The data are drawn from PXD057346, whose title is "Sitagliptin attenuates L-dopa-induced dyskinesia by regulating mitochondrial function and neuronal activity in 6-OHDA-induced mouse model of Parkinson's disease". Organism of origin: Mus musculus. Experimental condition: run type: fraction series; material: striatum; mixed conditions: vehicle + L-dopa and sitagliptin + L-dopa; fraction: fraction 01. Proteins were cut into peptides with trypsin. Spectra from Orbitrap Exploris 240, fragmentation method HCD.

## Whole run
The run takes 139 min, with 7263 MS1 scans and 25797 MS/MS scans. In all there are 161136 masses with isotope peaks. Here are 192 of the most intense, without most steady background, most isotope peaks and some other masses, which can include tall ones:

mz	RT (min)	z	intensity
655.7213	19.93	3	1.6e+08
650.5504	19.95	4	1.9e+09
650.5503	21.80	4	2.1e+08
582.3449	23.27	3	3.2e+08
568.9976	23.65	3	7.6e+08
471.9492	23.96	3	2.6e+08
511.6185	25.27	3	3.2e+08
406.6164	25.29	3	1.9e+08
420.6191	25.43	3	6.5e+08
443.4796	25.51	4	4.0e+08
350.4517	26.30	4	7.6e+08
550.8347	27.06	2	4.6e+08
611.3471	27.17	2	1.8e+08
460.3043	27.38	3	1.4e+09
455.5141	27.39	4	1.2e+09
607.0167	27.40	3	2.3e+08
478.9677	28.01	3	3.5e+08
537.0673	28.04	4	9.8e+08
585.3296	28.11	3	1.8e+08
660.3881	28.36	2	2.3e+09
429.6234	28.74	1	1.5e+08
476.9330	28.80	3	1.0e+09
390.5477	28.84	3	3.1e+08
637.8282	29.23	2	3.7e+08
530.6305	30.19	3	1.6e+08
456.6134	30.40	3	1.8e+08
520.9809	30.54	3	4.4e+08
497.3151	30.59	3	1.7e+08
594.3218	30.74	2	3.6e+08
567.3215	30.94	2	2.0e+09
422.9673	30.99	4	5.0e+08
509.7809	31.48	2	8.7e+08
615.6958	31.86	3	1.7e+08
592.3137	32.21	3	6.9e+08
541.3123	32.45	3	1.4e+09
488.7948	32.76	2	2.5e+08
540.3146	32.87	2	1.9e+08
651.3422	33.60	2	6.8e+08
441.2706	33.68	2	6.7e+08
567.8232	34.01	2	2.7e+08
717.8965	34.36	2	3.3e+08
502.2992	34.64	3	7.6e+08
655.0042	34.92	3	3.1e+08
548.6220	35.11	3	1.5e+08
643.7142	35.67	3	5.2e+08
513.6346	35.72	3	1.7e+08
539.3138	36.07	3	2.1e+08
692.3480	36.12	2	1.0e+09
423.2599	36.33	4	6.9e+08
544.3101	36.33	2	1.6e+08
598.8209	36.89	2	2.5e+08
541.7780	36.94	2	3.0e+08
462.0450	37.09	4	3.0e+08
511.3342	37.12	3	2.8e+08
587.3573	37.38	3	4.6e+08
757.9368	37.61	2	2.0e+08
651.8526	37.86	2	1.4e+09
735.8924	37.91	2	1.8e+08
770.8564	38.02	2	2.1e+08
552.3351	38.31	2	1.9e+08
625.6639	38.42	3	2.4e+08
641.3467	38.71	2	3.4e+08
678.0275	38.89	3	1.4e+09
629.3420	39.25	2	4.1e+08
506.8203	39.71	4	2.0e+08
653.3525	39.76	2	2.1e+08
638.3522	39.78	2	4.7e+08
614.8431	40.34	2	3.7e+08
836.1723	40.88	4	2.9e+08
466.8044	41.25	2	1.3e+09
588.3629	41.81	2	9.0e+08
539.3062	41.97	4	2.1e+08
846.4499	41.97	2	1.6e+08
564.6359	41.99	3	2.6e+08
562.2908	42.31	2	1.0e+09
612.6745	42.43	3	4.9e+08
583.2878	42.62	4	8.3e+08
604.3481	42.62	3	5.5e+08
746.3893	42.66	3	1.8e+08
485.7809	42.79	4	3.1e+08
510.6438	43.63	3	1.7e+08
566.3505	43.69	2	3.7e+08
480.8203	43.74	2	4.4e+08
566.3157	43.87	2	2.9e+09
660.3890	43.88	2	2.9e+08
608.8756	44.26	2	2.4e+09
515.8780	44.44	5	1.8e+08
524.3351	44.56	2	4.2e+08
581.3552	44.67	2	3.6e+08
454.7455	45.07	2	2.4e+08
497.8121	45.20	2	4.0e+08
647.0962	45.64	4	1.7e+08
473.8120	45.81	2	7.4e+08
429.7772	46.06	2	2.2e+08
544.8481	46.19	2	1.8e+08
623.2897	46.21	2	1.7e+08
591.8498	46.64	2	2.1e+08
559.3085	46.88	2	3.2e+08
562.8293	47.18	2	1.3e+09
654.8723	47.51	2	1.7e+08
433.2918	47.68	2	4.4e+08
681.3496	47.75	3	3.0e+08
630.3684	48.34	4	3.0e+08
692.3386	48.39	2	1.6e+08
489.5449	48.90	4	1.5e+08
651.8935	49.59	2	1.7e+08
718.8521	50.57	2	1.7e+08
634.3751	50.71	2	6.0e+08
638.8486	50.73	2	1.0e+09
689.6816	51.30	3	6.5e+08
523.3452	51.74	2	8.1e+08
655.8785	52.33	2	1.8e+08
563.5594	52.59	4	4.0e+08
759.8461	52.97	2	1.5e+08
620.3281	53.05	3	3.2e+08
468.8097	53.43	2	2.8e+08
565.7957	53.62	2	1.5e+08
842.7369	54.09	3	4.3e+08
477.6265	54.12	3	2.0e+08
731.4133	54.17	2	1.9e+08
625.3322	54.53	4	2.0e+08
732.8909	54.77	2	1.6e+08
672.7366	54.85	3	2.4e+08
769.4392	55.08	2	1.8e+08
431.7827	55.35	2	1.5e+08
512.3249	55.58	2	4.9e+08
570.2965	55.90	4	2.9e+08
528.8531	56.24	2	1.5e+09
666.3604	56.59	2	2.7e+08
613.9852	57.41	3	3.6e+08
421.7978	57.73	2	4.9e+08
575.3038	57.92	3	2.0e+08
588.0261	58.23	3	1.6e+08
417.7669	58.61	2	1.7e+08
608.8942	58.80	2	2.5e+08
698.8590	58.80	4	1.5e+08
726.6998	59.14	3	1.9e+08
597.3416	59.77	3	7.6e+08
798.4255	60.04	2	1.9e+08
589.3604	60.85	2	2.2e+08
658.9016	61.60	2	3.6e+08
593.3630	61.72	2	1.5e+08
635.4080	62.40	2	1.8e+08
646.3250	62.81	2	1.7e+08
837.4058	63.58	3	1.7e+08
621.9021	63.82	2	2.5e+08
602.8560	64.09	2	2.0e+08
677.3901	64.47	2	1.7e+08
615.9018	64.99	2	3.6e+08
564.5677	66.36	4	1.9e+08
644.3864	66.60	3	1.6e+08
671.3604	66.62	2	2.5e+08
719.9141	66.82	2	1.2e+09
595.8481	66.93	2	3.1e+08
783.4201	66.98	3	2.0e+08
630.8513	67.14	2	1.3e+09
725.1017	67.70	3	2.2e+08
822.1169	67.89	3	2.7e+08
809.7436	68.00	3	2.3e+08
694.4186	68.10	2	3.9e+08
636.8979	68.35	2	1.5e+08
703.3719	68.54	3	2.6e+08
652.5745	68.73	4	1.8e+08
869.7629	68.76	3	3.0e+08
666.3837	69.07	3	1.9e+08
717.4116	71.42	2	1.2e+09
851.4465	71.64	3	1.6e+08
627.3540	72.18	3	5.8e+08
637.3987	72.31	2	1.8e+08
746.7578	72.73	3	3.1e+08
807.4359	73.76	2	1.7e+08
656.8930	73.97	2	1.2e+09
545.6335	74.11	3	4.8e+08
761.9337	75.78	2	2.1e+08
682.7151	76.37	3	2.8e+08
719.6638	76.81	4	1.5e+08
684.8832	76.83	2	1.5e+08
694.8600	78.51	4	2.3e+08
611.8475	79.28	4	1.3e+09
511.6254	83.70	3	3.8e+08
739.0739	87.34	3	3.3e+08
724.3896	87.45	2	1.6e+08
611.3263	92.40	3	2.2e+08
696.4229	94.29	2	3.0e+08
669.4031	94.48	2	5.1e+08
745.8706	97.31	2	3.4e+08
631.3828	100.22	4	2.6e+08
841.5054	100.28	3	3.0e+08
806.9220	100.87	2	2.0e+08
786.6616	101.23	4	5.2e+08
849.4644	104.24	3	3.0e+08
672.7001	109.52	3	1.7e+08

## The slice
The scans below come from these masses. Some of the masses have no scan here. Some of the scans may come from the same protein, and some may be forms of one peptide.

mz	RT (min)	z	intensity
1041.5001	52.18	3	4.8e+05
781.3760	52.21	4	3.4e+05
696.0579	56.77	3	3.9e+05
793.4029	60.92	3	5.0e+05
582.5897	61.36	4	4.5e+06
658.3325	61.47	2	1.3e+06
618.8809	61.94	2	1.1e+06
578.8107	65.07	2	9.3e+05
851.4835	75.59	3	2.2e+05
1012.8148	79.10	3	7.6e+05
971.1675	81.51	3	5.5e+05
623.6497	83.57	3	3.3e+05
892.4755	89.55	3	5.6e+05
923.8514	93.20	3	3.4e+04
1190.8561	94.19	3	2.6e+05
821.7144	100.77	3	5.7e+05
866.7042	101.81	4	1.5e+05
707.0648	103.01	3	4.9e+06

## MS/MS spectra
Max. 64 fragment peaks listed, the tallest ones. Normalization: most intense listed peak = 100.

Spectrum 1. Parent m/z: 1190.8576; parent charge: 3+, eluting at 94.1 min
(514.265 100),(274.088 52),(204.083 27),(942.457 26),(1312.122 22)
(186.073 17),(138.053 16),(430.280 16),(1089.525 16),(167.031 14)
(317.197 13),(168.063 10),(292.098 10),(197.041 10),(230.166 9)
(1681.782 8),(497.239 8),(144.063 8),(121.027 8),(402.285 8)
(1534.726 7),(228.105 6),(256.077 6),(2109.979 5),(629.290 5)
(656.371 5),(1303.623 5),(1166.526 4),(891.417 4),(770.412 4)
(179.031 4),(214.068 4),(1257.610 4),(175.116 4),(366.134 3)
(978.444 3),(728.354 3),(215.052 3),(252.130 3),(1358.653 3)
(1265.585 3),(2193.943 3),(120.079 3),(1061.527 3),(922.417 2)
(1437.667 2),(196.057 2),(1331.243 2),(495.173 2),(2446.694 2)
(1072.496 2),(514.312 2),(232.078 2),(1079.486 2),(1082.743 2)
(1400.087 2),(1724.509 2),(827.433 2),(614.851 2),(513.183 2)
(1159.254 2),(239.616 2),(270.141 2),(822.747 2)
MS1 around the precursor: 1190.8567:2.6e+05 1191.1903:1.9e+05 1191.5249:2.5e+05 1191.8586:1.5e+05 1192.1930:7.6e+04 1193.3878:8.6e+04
Candidates, best first:
* [TMT6plex]-SLPENGDFPATVSTSYVDPNQR, carrying O-linked sugar of composition HexNAc1Hex1NeuAc2 (+947.323 Da) at an undetermined site | 0.90
Interpreted peaks: imm. F (120.079), HexNAc fragment (138.053), HexNAc fragment (144.063), HexNAc-2H2O (168.063), y1 (175.116), HexNAc-H2O (186.073), HexNAc (204.083), cleaved tag (230.166), int. PAT-H2O (252.130), int. PAT (270.141), NeuAc-H2O (274.088), NeuAc (292.098), b1 (317.197), HexHexNAc (366.134), a2 (402.285), b2 (430.280), y4-NH3 (497.239), int. PENGD (513.183), y4 (514.265), y5 (629.290), b4 (656.371), y6 (728.354), b5 (770.412), b6 (827.433), y7 (891.417), b7 (942.457), a8 (1061.527), b8-NH3 (1072.496), b8 (1089.525), y10 (1166.526), b10 (1257.610), Y0++ (1312.122), b11 (1358.653), y14 (1534.726), b18 (2109.979)

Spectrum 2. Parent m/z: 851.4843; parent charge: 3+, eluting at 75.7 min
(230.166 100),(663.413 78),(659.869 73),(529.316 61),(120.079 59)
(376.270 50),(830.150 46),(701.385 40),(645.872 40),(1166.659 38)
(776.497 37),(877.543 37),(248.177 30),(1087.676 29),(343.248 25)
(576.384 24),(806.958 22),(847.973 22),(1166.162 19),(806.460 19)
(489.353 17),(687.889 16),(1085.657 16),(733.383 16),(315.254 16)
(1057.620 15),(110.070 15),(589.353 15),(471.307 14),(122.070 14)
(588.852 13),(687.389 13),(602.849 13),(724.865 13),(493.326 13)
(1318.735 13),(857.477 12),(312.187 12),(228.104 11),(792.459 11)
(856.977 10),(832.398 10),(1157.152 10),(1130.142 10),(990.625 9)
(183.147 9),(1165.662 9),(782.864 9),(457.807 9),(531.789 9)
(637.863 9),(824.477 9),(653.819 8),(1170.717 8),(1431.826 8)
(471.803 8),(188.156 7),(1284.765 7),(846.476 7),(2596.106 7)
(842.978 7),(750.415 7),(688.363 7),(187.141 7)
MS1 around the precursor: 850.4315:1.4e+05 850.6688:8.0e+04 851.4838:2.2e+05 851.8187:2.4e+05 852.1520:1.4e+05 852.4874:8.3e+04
Candidates, best first:
* [TMT6plex]-LQGGK[TMT6plex]DFNM[Oxidation]PLTISSLK[TMT6plex] | 0.99
Interpreted peaks: imm. F (120.079), cleaved tag (230.166), int. PLT (312.187), a1 (315.254), b1 (343.248), y1 (376.270), b2 (471.307), b5++ (471.803), y2 (489.353), b6++ (529.316), y3 (576.384), b7++ (602.849), b8++ (659.869), y4 (663.413), b9++ (733.383), y5 (776.497), parent-CH4SO+++ (830.150), y6 (877.543), y7 (990.625), b6 (1057.620), y8 (1087.676), y9-CH4SO (1170.717), b8 (1318.735), y11-CH4SO (1431.826)

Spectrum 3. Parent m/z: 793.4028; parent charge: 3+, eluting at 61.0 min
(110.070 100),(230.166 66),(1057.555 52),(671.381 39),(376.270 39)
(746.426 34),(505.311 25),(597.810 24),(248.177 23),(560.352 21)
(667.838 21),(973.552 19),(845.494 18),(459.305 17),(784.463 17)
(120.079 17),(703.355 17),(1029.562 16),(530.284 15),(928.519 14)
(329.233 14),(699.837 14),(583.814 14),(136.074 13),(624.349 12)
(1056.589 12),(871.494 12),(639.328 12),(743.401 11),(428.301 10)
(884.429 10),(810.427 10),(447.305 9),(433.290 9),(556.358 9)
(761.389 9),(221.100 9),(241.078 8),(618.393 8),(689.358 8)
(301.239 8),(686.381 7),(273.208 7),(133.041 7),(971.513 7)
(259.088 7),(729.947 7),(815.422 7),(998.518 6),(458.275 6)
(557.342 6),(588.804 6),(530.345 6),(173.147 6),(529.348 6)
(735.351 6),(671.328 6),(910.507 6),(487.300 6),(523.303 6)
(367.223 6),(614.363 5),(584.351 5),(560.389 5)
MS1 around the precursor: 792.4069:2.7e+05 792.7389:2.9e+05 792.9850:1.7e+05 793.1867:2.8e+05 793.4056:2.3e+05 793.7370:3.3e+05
Candidates, best first:
* [TMT6plex]-VVQDLSGEHM[Oxidation]GAVWTM[Oxidation]K[TMT6plex] | 0.99
Interpreted peaks: imm. H (110.070), cleaved tag (230.166), a1 (301.239), b1 (329.233), y1 (376.270), b2 (428.301), y2-CH4SO (459.305), y2 (523.303), b3 (556.358), y3-CH4SO (560.352), b9-H2O++ (588.804), b9++ (597.810), y3 (624.349), b10++ (671.328), b4 (671.381), b11++ (699.837), b12++ (735.351), y4-CH4SO (746.426), b5 (784.463), y4 (810.427), y5-CH4SO (845.494), b6 (871.494), b7-H2O (910.507), b7 (928.519), y7-CH4SO (973.552), a8 (1029.562), b8 (1057.555)

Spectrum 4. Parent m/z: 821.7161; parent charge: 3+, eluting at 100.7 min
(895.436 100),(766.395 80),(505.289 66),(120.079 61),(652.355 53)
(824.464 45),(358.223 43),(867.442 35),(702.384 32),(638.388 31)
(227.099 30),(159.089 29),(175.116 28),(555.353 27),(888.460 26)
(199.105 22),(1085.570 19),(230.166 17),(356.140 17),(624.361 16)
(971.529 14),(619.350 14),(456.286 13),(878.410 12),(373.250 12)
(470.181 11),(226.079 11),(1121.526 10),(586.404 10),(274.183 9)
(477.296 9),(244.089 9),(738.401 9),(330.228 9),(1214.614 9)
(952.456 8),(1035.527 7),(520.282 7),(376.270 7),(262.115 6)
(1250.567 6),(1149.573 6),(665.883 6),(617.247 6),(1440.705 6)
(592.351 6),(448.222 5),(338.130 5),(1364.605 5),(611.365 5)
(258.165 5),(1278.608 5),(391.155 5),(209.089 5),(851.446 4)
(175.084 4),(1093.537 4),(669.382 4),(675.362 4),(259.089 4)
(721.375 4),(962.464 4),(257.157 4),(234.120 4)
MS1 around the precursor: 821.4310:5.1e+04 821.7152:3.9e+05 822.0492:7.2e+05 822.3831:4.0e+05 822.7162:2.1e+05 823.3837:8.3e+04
Candidates, best first:
* [TMT6plex]-QFFNEPEENFWM[Oxidation]VM[Oxidation]VVR | 0.99
Interpreted peaks: imm. F (120.079), imm. W (159.089), y1 (175.116), int. EP-CO (199.105), int. EP-H2O (209.089), int. NE-H2O (226.079), int. EP (227.099), cleaved tag (230.166), int. FN-CO (234.120), int. NE (244.089), y2-NH3 (257.157), int. EE (259.089), int. FN (262.115), y2 (274.183), a1 (330.228), int. EPE-H2O (338.130), int. EPE (356.140), b1 (358.223), y3 (373.250), int. FNE (391.155), y4-CH4SO (456.286), int. NEPE (470.181), a2 (477.296), b2 (505.289), y4 (520.282), y5-CH4SO (555.353), int. PEENF (617.247), y5 (619.350), a3 (624.361), b3 (652.355), y6-CH4SO (702.384), a4 (738.401), b4 (766.395), a5 (867.442), b5-NH3 (878.410), y7-CH4SO (888.460), b5 (895.436), y7 (952.456), y8-CH4SO (1035.527), a7 (1093.537), b7 (1121.526), y9-CH4SO (1149.573), b8 (1250.567), y10-CH4SO (1278.608), b9 (1364.605)

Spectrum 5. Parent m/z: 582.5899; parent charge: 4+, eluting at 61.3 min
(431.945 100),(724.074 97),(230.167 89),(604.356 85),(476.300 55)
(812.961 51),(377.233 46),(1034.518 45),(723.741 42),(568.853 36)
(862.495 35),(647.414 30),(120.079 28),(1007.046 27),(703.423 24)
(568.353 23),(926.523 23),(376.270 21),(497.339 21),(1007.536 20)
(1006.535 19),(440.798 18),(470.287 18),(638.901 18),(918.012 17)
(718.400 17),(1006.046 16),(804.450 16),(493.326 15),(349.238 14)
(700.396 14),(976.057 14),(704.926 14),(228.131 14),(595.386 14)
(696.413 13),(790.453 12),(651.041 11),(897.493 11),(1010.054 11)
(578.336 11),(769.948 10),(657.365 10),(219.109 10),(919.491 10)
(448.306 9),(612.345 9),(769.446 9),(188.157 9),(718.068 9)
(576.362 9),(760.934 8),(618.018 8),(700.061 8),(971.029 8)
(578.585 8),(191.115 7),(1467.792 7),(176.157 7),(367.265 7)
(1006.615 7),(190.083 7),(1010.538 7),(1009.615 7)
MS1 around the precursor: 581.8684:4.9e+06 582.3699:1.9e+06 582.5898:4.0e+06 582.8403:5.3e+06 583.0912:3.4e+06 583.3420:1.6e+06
Candidates, best first:
* [TMT6plex]-FVQVSEDSGRLFK[TMT6plex]K[TMT6plex] | 0.99
Interpreted peaks: imm. F (120.079), int. VQ (228.131), cleaved tag (230.167), a1 (349.238), y2++ (367.265), y1 (376.270), b1 (377.233), y7+++ (431.945), y3++ (440.798), a2 (448.306), y8+++ (470.287), b2 (476.300), y4++ (497.339), a3 (576.362), parent-NH3++++ (578.336), parent-NH3++++ M+1 (578.585), y6-NH3++ (595.386), b3 (604.356), y12+++ (618.018), y7-NH3++ (638.901), y7++ (647.414), y13+++ (651.041), y8-NH3++ (696.413), b4 (703.423), y8++ (704.926), y9-NH3++ (760.934), y9++ (769.446), y9++ M+1 (769.948), b5 (790.453), y10-NH3++ (804.450), y10++ (812.961), y11++ (862.495), y12-NH3++ (918.012), b6 (919.491), y12++ (926.523), y13++ (976.057), b7 (1034.518)

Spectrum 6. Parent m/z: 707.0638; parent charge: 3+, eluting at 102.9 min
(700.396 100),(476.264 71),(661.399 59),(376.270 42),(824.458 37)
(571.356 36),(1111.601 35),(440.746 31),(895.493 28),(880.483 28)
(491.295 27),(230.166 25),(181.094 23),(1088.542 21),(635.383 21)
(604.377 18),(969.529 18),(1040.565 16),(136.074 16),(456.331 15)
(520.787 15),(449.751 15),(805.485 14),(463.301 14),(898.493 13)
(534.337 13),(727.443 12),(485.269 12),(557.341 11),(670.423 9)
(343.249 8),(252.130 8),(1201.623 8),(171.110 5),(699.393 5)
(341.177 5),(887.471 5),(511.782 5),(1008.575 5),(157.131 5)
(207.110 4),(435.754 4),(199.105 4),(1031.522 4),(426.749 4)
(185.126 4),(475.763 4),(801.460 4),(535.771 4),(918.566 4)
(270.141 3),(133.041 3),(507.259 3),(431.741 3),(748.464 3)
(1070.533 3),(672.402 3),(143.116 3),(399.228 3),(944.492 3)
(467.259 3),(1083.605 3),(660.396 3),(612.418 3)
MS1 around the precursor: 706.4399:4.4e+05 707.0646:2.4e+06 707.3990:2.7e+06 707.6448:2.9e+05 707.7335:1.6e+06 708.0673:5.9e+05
Candidates, best first:
* [TMT6plex]-VLDLGC[Carbamidomethyl]GSGLLGITASK[TMT6plex] | 0.90
Interpreted peaks: imm. C(cam) (133.041), cleaved tag (230.166), y1 (376.270), y2 (463.301), y3 (534.337), b3 (557.341), y4 (635.383), b4 (670.423), b5 (727.443), y5 (748.464), y6 (805.485), b6 (887.471), y7 (918.566), b7 (944.492), b8 (1031.522), b9-H2O (1070.533), b9 (1088.542), b10 (1201.623)

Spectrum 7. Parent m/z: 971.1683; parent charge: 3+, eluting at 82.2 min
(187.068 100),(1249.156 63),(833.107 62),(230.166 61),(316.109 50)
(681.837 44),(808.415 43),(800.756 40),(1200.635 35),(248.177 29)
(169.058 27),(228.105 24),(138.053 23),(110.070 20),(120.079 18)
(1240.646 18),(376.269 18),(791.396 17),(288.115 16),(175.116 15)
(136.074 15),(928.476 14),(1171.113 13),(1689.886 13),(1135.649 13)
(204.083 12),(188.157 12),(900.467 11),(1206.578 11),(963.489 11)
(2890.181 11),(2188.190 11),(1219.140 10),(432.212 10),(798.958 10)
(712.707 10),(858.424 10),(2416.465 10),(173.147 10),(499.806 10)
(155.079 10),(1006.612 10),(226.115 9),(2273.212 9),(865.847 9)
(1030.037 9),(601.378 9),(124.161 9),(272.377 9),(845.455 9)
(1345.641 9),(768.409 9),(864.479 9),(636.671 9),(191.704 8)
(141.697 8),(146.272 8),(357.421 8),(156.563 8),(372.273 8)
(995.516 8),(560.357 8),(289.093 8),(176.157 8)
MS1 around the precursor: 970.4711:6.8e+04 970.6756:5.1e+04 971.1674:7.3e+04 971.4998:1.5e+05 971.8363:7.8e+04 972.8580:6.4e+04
Candidates, best first:
* [Acetyl]-SGEVPPNINIK[TMT6plex]EPRWDQSTFIGR | 0.90
Interpreted peaks: imm. F (120.079), b2-H2O (169.058), y1 (175.116), b2 (187.068), cleaved tag (230.166), a3 (288.115), b3 (316.109), y11++ (681.837), y7-NH3 (791.396), y7 (808.415), y15-NH3++ (1030.037), y18++ (1200.635), y19-NH3++ (1240.646), y19++ (1249.156), y11-NH3 (1345.641)

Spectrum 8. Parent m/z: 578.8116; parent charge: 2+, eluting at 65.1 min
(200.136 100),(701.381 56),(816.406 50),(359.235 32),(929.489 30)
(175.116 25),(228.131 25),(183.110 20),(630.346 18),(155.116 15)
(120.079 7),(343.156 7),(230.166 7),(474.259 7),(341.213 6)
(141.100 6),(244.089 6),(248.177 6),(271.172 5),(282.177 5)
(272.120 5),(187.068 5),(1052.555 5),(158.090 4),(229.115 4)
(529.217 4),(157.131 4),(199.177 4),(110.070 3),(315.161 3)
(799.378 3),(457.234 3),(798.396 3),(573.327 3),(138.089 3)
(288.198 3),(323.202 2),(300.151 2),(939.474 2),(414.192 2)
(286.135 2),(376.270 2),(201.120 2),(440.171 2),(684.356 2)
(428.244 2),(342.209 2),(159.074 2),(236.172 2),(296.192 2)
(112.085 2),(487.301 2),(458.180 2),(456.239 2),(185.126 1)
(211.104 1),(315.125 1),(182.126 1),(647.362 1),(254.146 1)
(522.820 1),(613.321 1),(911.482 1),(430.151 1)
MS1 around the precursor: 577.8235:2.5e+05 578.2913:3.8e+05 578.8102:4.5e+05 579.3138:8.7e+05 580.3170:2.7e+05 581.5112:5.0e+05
Candidates, best first:
* [Acetyl]-GTAALGAELGVR | 0.70
* [Acetyl]-GTAALAGELGVR | 0.15
Interpreted peaks (top candidate): imm. R-NH3 (112.085), y1-NH3 (158.090), y1 (175.116), b3 (272.120), a4 (315.161), b4 (343.156), a5 (428.244), b5 (456.239), y5 (573.327), y7-NH3 (684.356), y7 (701.381)

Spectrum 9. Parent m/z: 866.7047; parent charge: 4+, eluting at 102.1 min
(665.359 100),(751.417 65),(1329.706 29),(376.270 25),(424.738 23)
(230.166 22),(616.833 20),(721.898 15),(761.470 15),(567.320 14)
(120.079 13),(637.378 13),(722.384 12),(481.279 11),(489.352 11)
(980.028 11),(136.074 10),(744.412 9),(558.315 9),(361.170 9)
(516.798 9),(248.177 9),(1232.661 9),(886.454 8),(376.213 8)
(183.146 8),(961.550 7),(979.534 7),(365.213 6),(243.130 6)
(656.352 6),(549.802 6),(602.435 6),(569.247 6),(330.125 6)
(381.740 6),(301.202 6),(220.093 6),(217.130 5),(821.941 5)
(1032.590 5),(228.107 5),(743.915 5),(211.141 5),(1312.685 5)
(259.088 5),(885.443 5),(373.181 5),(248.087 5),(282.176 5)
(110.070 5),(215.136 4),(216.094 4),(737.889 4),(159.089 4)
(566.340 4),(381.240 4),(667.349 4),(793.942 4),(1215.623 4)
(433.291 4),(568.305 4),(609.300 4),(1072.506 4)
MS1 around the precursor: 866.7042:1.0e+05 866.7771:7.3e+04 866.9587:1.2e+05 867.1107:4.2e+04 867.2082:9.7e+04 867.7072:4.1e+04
Candidates, best first:
* [TMT6plex]-APPAANPLATMSVELEEALPPTSADGTARK[TMT6plex] | 0.90
Interpreted peaks: int. PL-CO (183.146), int. PL (211.141), int. EL-CO (215.136), cleaved tag (230.166), int. EL (243.130), int. EE (259.088), int. PLA (282.176), b1 (301.202), int. EEA (330.125), y1 (376.270), y5++ (381.240), b4 (566.340), y9++ (568.305), int. PPTSAD (569.247), y10++ (616.833), b5 (637.378), y11-H2O++ (656.352), y11++ (665.359), y12++ (721.898), b6 (751.417), y5 (761.470), y14++ (821.941), y15++ (886.454), b8 (961.550), b9 (1032.590), y10-NH3 (1215.623), y10 (1232.661), y11-NH3 (1312.685), y11 (1329.706)

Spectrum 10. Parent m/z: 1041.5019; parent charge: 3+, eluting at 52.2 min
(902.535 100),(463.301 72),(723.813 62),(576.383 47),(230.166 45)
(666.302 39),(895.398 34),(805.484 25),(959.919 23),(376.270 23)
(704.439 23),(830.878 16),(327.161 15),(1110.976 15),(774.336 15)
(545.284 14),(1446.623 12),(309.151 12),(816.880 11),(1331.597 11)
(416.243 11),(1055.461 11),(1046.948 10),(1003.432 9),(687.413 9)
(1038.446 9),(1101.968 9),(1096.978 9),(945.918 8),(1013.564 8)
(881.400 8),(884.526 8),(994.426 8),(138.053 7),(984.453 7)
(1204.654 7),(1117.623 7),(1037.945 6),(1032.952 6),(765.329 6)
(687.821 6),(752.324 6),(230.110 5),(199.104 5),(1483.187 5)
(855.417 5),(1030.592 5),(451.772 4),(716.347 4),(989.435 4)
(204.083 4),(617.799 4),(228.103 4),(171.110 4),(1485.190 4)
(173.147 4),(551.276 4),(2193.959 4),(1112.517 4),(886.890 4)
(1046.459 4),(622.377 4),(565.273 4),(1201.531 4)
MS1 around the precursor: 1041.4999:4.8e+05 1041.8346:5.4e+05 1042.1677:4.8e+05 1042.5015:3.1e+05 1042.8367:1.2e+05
Candidates, best first:
* [TMT6plex]-WEGNREQSDDTLEESSQPTQISK[TMT6plex] | 0.99
Interpreted peaks: int. PT-CO (171.110), int. PT (199.104), int. TQ (230.110), cleaved tag (230.166), int. QPT-H2O (309.151), int. QPT (327.161), y1 (376.270), b1 (416.243), y6++ (451.772), y2 (463.301), b2 (545.284), b7++ (565.273), y3 (576.383), b9++ (666.302), y4-NH3 (687.413), y4 (704.439), b4 (716.347), b10++ (723.813), b11-H2O++ (765.329), b11++ (774.336), y5 (805.484), b12++ (830.878), b5-NH3 (855.417), y6-H2O (884.526), b13-NH3++ (886.890), b13++ (895.398), y6 (902.535), b14++ (959.919), b6-NH3 (984.453), b15-H2O++ (994.426), b15++ (1003.432), y7-NH3 (1013.564), y7 (1030.592), b16-H2O++ (1037.945), b16-H2O++ M+1 (1038.446), b16++ (1046.948), b17-H2O++ (1101.968), b17++ (1110.976), b7-NH3 (1112.517), y8 (1117.623), y9 (1204.654), b9 (1331.597), b10 (1446.623)

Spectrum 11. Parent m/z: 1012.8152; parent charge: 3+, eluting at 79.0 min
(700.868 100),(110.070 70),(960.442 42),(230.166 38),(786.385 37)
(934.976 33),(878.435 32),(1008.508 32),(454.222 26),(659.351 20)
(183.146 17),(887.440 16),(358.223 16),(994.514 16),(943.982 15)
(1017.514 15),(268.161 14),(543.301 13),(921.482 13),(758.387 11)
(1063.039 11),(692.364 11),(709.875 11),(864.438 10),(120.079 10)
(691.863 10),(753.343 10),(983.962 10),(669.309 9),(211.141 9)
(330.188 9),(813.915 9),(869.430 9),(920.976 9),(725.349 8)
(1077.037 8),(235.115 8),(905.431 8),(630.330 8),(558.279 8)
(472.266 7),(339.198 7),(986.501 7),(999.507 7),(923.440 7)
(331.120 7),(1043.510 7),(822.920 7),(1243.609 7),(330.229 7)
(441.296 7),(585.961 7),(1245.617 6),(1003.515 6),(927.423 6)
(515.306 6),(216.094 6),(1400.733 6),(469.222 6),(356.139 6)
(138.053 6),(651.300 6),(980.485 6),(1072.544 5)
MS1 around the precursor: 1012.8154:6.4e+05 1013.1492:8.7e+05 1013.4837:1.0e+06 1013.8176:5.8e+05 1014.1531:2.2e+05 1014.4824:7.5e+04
Candidates, best first: unidentified

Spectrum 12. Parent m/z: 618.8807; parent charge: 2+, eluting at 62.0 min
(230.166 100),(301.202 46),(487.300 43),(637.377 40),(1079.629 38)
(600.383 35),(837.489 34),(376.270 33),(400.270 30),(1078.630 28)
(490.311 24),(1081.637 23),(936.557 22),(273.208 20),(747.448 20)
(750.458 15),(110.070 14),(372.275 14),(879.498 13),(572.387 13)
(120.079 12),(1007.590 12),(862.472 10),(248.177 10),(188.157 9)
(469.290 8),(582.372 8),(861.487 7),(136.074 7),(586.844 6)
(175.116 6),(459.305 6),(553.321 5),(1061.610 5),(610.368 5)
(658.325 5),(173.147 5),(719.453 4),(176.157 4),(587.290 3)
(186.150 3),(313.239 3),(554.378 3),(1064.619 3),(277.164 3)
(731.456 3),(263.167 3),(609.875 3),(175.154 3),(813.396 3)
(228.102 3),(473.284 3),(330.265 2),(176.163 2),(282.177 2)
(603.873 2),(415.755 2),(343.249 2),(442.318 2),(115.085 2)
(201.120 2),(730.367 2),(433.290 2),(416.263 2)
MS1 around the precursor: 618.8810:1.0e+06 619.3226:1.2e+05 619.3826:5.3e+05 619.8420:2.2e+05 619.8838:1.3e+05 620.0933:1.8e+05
Candidates, best first:
* [TMT6plex]-AVSIFNK[TMT6plex] | 0.99
Interpreted peaks: imm. F (120.079), int. SI (201.120), cleaved tag (230.166), a1 (273.208), b1 (301.202), a2 (372.275), y1 (376.270), b2 (400.270), a3 (459.305), b3-H2O (469.290), y2-NH3 (473.284), b3 (487.300), y2 (490.311), a4 (572.387), b4-H2O (582.372), b4 (600.383), parent-H2O++ (609.875), parent-NH3++ (610.368), y3 (637.377), a5 (719.453), b5 (747.448), y4 (750.458), y5 (837.489), b6 (861.487), y6 (936.557)

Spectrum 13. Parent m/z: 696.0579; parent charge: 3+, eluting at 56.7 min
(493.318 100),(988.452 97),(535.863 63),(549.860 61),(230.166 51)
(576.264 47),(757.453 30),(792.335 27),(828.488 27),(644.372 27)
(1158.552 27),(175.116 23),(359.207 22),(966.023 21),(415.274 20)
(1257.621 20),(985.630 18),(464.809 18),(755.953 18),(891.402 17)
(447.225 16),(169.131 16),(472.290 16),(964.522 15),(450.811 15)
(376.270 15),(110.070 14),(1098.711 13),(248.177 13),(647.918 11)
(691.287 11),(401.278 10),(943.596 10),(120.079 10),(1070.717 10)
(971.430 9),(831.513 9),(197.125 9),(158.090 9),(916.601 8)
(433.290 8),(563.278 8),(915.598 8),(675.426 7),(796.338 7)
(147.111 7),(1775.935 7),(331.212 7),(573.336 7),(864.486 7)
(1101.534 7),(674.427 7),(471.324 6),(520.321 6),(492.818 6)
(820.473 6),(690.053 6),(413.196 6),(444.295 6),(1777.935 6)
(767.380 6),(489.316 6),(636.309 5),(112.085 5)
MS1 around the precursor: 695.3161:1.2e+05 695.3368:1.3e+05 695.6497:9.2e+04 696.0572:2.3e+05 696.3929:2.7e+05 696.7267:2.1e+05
Candidates, best first:
* [TMT6plex]-ELK[TMT6plex]VGIPVTDENGTR | 0.99
Interpreted peaks: imm. R-NH3 (112.085), y1-NH3 (158.090), int. PV-CO (169.131), y1 (175.116), int. PV (197.125), cleaved tag (230.166), a1 (331.212), b1 (359.207), int. PVTD (413.196), b3++ (415.274), a2 (444.295), y4 (447.225), b4++ (464.809), b2 (472.290), b5++ (493.318), b6++ (549.860), y5 (576.264), b8++ (647.918), parent-H2O+++ (690.053), y6 (691.287), b10++ (755.953), y7 (792.335), b11++ (820.473), y14++ (864.486), y8 (891.402), y9-NH3 (971.430), b5 (985.630), y9 (988.452), a6 (1070.717), b6 (1098.711), y10 (1101.534), y11 (1158.552), y12 (1257.621)

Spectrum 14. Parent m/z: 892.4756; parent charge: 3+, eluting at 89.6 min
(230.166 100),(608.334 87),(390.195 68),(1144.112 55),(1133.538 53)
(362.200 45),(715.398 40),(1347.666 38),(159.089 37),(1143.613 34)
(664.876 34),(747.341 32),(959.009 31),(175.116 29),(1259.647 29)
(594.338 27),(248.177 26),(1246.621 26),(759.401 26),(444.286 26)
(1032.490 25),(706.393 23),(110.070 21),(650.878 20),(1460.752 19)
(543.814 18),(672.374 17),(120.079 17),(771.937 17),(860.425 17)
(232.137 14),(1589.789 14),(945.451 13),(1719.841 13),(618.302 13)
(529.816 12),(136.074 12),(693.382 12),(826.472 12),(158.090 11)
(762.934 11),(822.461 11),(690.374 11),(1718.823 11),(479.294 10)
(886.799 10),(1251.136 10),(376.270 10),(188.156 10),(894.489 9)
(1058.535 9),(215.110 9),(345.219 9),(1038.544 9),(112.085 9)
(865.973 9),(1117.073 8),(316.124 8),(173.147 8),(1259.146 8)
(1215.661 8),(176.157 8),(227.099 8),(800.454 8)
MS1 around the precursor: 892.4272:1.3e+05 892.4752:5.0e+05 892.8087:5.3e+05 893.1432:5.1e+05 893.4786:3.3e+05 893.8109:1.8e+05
Candidates, best first:
* [TMT6plex]-C[Carbamidomethyl]PIK[TMT6plex]EEITITSGEWEVLGR | 0.99
Interpreted peaks: imm. R-NH3 (112.085), y1-NH3 (158.090), imm. W (159.089), y1 (175.116), y2-NH3 (215.110), cleaved tag (230.166), y2 (232.137), int. EW (316.124), y3 (345.219), a1 (362.200), b1 (390.195), y4 (444.286), b4++ (479.294), b5++ (543.814), b6++ (608.334), b7++ (664.876), b8-H2O++ (706.393), b8++ (715.398), y6 (759.401), b9-H2O++ (762.934), b9++ (771.937), b10++ (822.461), int. PIK[TMT6plex]EE (826.472), b11++ (865.973), parent-NH3+++ (886.799), b12++ (894.489), b13++ (959.009), y9 (1032.490), y16++ (1038.544), y10 (1133.538), y18++ (1143.613), y18++ M+1 (1144.112), b6 (1215.661), y11 (1246.621), y12 (1347.666), y13 (1460.752), y14 (1589.789), y15 (1718.823)

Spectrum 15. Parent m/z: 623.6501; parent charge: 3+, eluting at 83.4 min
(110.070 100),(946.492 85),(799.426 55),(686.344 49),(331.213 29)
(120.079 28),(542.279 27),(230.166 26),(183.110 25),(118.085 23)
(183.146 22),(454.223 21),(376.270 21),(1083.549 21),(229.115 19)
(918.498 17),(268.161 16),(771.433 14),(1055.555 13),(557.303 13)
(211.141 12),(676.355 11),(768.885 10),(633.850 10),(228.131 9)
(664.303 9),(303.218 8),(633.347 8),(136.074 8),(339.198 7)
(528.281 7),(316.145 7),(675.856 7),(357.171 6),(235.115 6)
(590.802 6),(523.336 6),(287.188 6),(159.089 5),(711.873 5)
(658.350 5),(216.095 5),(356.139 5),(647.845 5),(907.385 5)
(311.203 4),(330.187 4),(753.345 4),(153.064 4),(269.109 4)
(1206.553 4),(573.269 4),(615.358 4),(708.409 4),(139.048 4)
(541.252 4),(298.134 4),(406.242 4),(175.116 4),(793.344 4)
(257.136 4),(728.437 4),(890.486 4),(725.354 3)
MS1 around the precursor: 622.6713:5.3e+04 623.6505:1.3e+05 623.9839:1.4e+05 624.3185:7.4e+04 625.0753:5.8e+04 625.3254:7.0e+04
Candidates, best first:
* [TMT6plex]-TPEELFHPLGADSQV | 0.99
Interpreted peaks: imm. H (110.070), y1 (118.085), imm. F (120.079), int. PL-CO (183.146), int. PL (211.141), int. SQ (216.095), y2-H2O (228.131), y2-NH3 (229.115), cleaved tag (230.166), int. HP (235.115), int. PLG (268.161), a1 (303.218), y3-NH3 (316.145), b1 (331.213), int. PLGA (339.198), int. PEE (356.139), int. LGAD (357.171), int. PLGAD (454.223), int. PLGADS (541.252), b7++ (542.279), b3 (557.303), b8++ (590.802), a4 (658.350), b10++ (675.856), b10++ M+1 (676.355), b4 (686.344), int. PEELFH (753.345), b12++ (768.885), a5 (771.433), b5 (799.426), a6 (918.498), b6 (946.492), a7 (1055.555), b7 (1083.549)
Further peaks fit a co-eluting peptide: [TMT6plex]-GDFDENLNYPEQK[TMT6plex]VVTVGQFK[TMT6plex] (5+, m/z 623.73): y1 (376.270), y2 (523.336), b4 (664.303), y4 (708.409), b5 (793.344), b6 (907.385)

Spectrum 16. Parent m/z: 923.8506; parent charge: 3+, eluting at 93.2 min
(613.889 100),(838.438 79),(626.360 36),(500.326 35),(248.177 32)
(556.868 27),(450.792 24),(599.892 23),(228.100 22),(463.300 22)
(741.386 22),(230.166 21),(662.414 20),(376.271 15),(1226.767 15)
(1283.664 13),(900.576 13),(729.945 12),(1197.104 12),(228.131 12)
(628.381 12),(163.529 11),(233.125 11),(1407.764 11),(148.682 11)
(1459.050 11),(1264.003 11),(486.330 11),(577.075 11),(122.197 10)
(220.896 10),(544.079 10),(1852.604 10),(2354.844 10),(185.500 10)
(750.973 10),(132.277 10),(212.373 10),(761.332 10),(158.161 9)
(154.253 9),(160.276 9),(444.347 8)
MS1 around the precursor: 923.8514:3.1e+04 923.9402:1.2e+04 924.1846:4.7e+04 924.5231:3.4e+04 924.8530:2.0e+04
Candidates, best first:
* [TMT6plex]-VDK[TMT6plex]VVINPYFGLGAPDYSK[TMT6plex] | 0.99
Interpreted peaks: int. IN (228.131), cleaved tag (230.166), y1 (376.271), b4++ (450.792), y2 (463.300), b5++ (500.326), b6++ (556.868), b7++ (613.889), y3 (626.360), b8++ (662.414), y4 (741.386), y5 (838.438), b4 (900.576), b7 (1226.767), y10 (1283.664)

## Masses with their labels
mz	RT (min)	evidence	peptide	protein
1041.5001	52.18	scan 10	[TMT6plex]-WEGNREQSDDTLEESSQPTQISK[TMT6plex]	Sparcl1
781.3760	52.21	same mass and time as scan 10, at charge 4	[TMT6plex]-WEGNREQSDDTLEESSQPTQISK[TMT6plex]	Sparcl1
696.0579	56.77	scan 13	[TMT6plex]-ELK[TMT6plex]VGIPVTDENGTR	Sfxn1
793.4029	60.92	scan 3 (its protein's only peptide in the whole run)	[TMT6plex]-VVQDLSGEHM[Oxidation]GAVWTM[Oxidation]K[TMT6plex]	Wdr44 (rests on one peptide)
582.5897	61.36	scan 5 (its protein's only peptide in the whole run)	[TMT6plex]-FVQVSEDSGRLFK[TMT6plex]K[TMT6plex]	Srgap2 (rests on one peptide)
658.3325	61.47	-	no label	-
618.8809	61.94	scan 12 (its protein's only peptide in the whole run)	[TMT6plex]-AVSIFNK[TMT6plex]	Heatr3 (rests on one peptide)
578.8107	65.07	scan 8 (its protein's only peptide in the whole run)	[Acetyl]-GTAALGAELGVR (uncertain)	Plpp5, if the peptide is right (rests on one peptide)
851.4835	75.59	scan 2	[TMT6plex]-LQGGK[TMT6plex]DFNM[Oxidation]PLTISSLK[TMT6plex]	Pdlim5
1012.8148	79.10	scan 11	no label	-
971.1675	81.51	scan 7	[Acetyl]-SGEVPPNINIK[TMT6plex]EPRWDQSTFIGR	Sfxn1
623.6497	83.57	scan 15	[TMT6plex]-TPEELFHPLGADSQV	Slc2a1
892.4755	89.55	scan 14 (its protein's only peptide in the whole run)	[TMT6plex]-C[Carbamidomethyl]PIK[TMT6plex]EEITITSGEWEVLGR	Dpp8 (rests on one peptide)
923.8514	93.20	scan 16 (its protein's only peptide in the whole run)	[TMT6plex]-VDK[TMT6plex]VVINPYFGLGAPDYSK[TMT6plex]	Krit1 (rests on one peptide)
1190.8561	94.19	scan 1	[TMT6plex]-SLPENGDFPATVSTSYVDPNQR plus O-linked sugar of composition HexNAc1Hex1NeuAc2 (+947.323 Da), site not determined	Sparcl1
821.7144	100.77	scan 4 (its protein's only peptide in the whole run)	[TMT6plex]-QFFNEPEENFWM[Oxidation]VM[Oxidation]VVR	Ccz1 (rests on one peptide)
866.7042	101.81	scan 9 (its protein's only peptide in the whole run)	[TMT6plex]-APPAANPLATMSVELEEALPPTSADGTARK[TMT6plex]	H1f10 (rests on one peptide)
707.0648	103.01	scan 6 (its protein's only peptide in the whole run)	[TMT6plex]-VLDLGC[Carbamidomethyl]GSGLLGITASK[TMT6plex]	Mettl18 (rests on one peptide)

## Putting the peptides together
- Scans 1 and 10: 2 peptides of SPARC-like protein 1 (Sparcl1, P70663). These scans cover residues 125-146 and 233-255 of its 650 residues.
- Scans 7 and 13: 2 peptides of Sideroflexin-1 (Sfxn1, Q99JR1). These scans cover residues 2-24 and 200-214 of its 322 residues.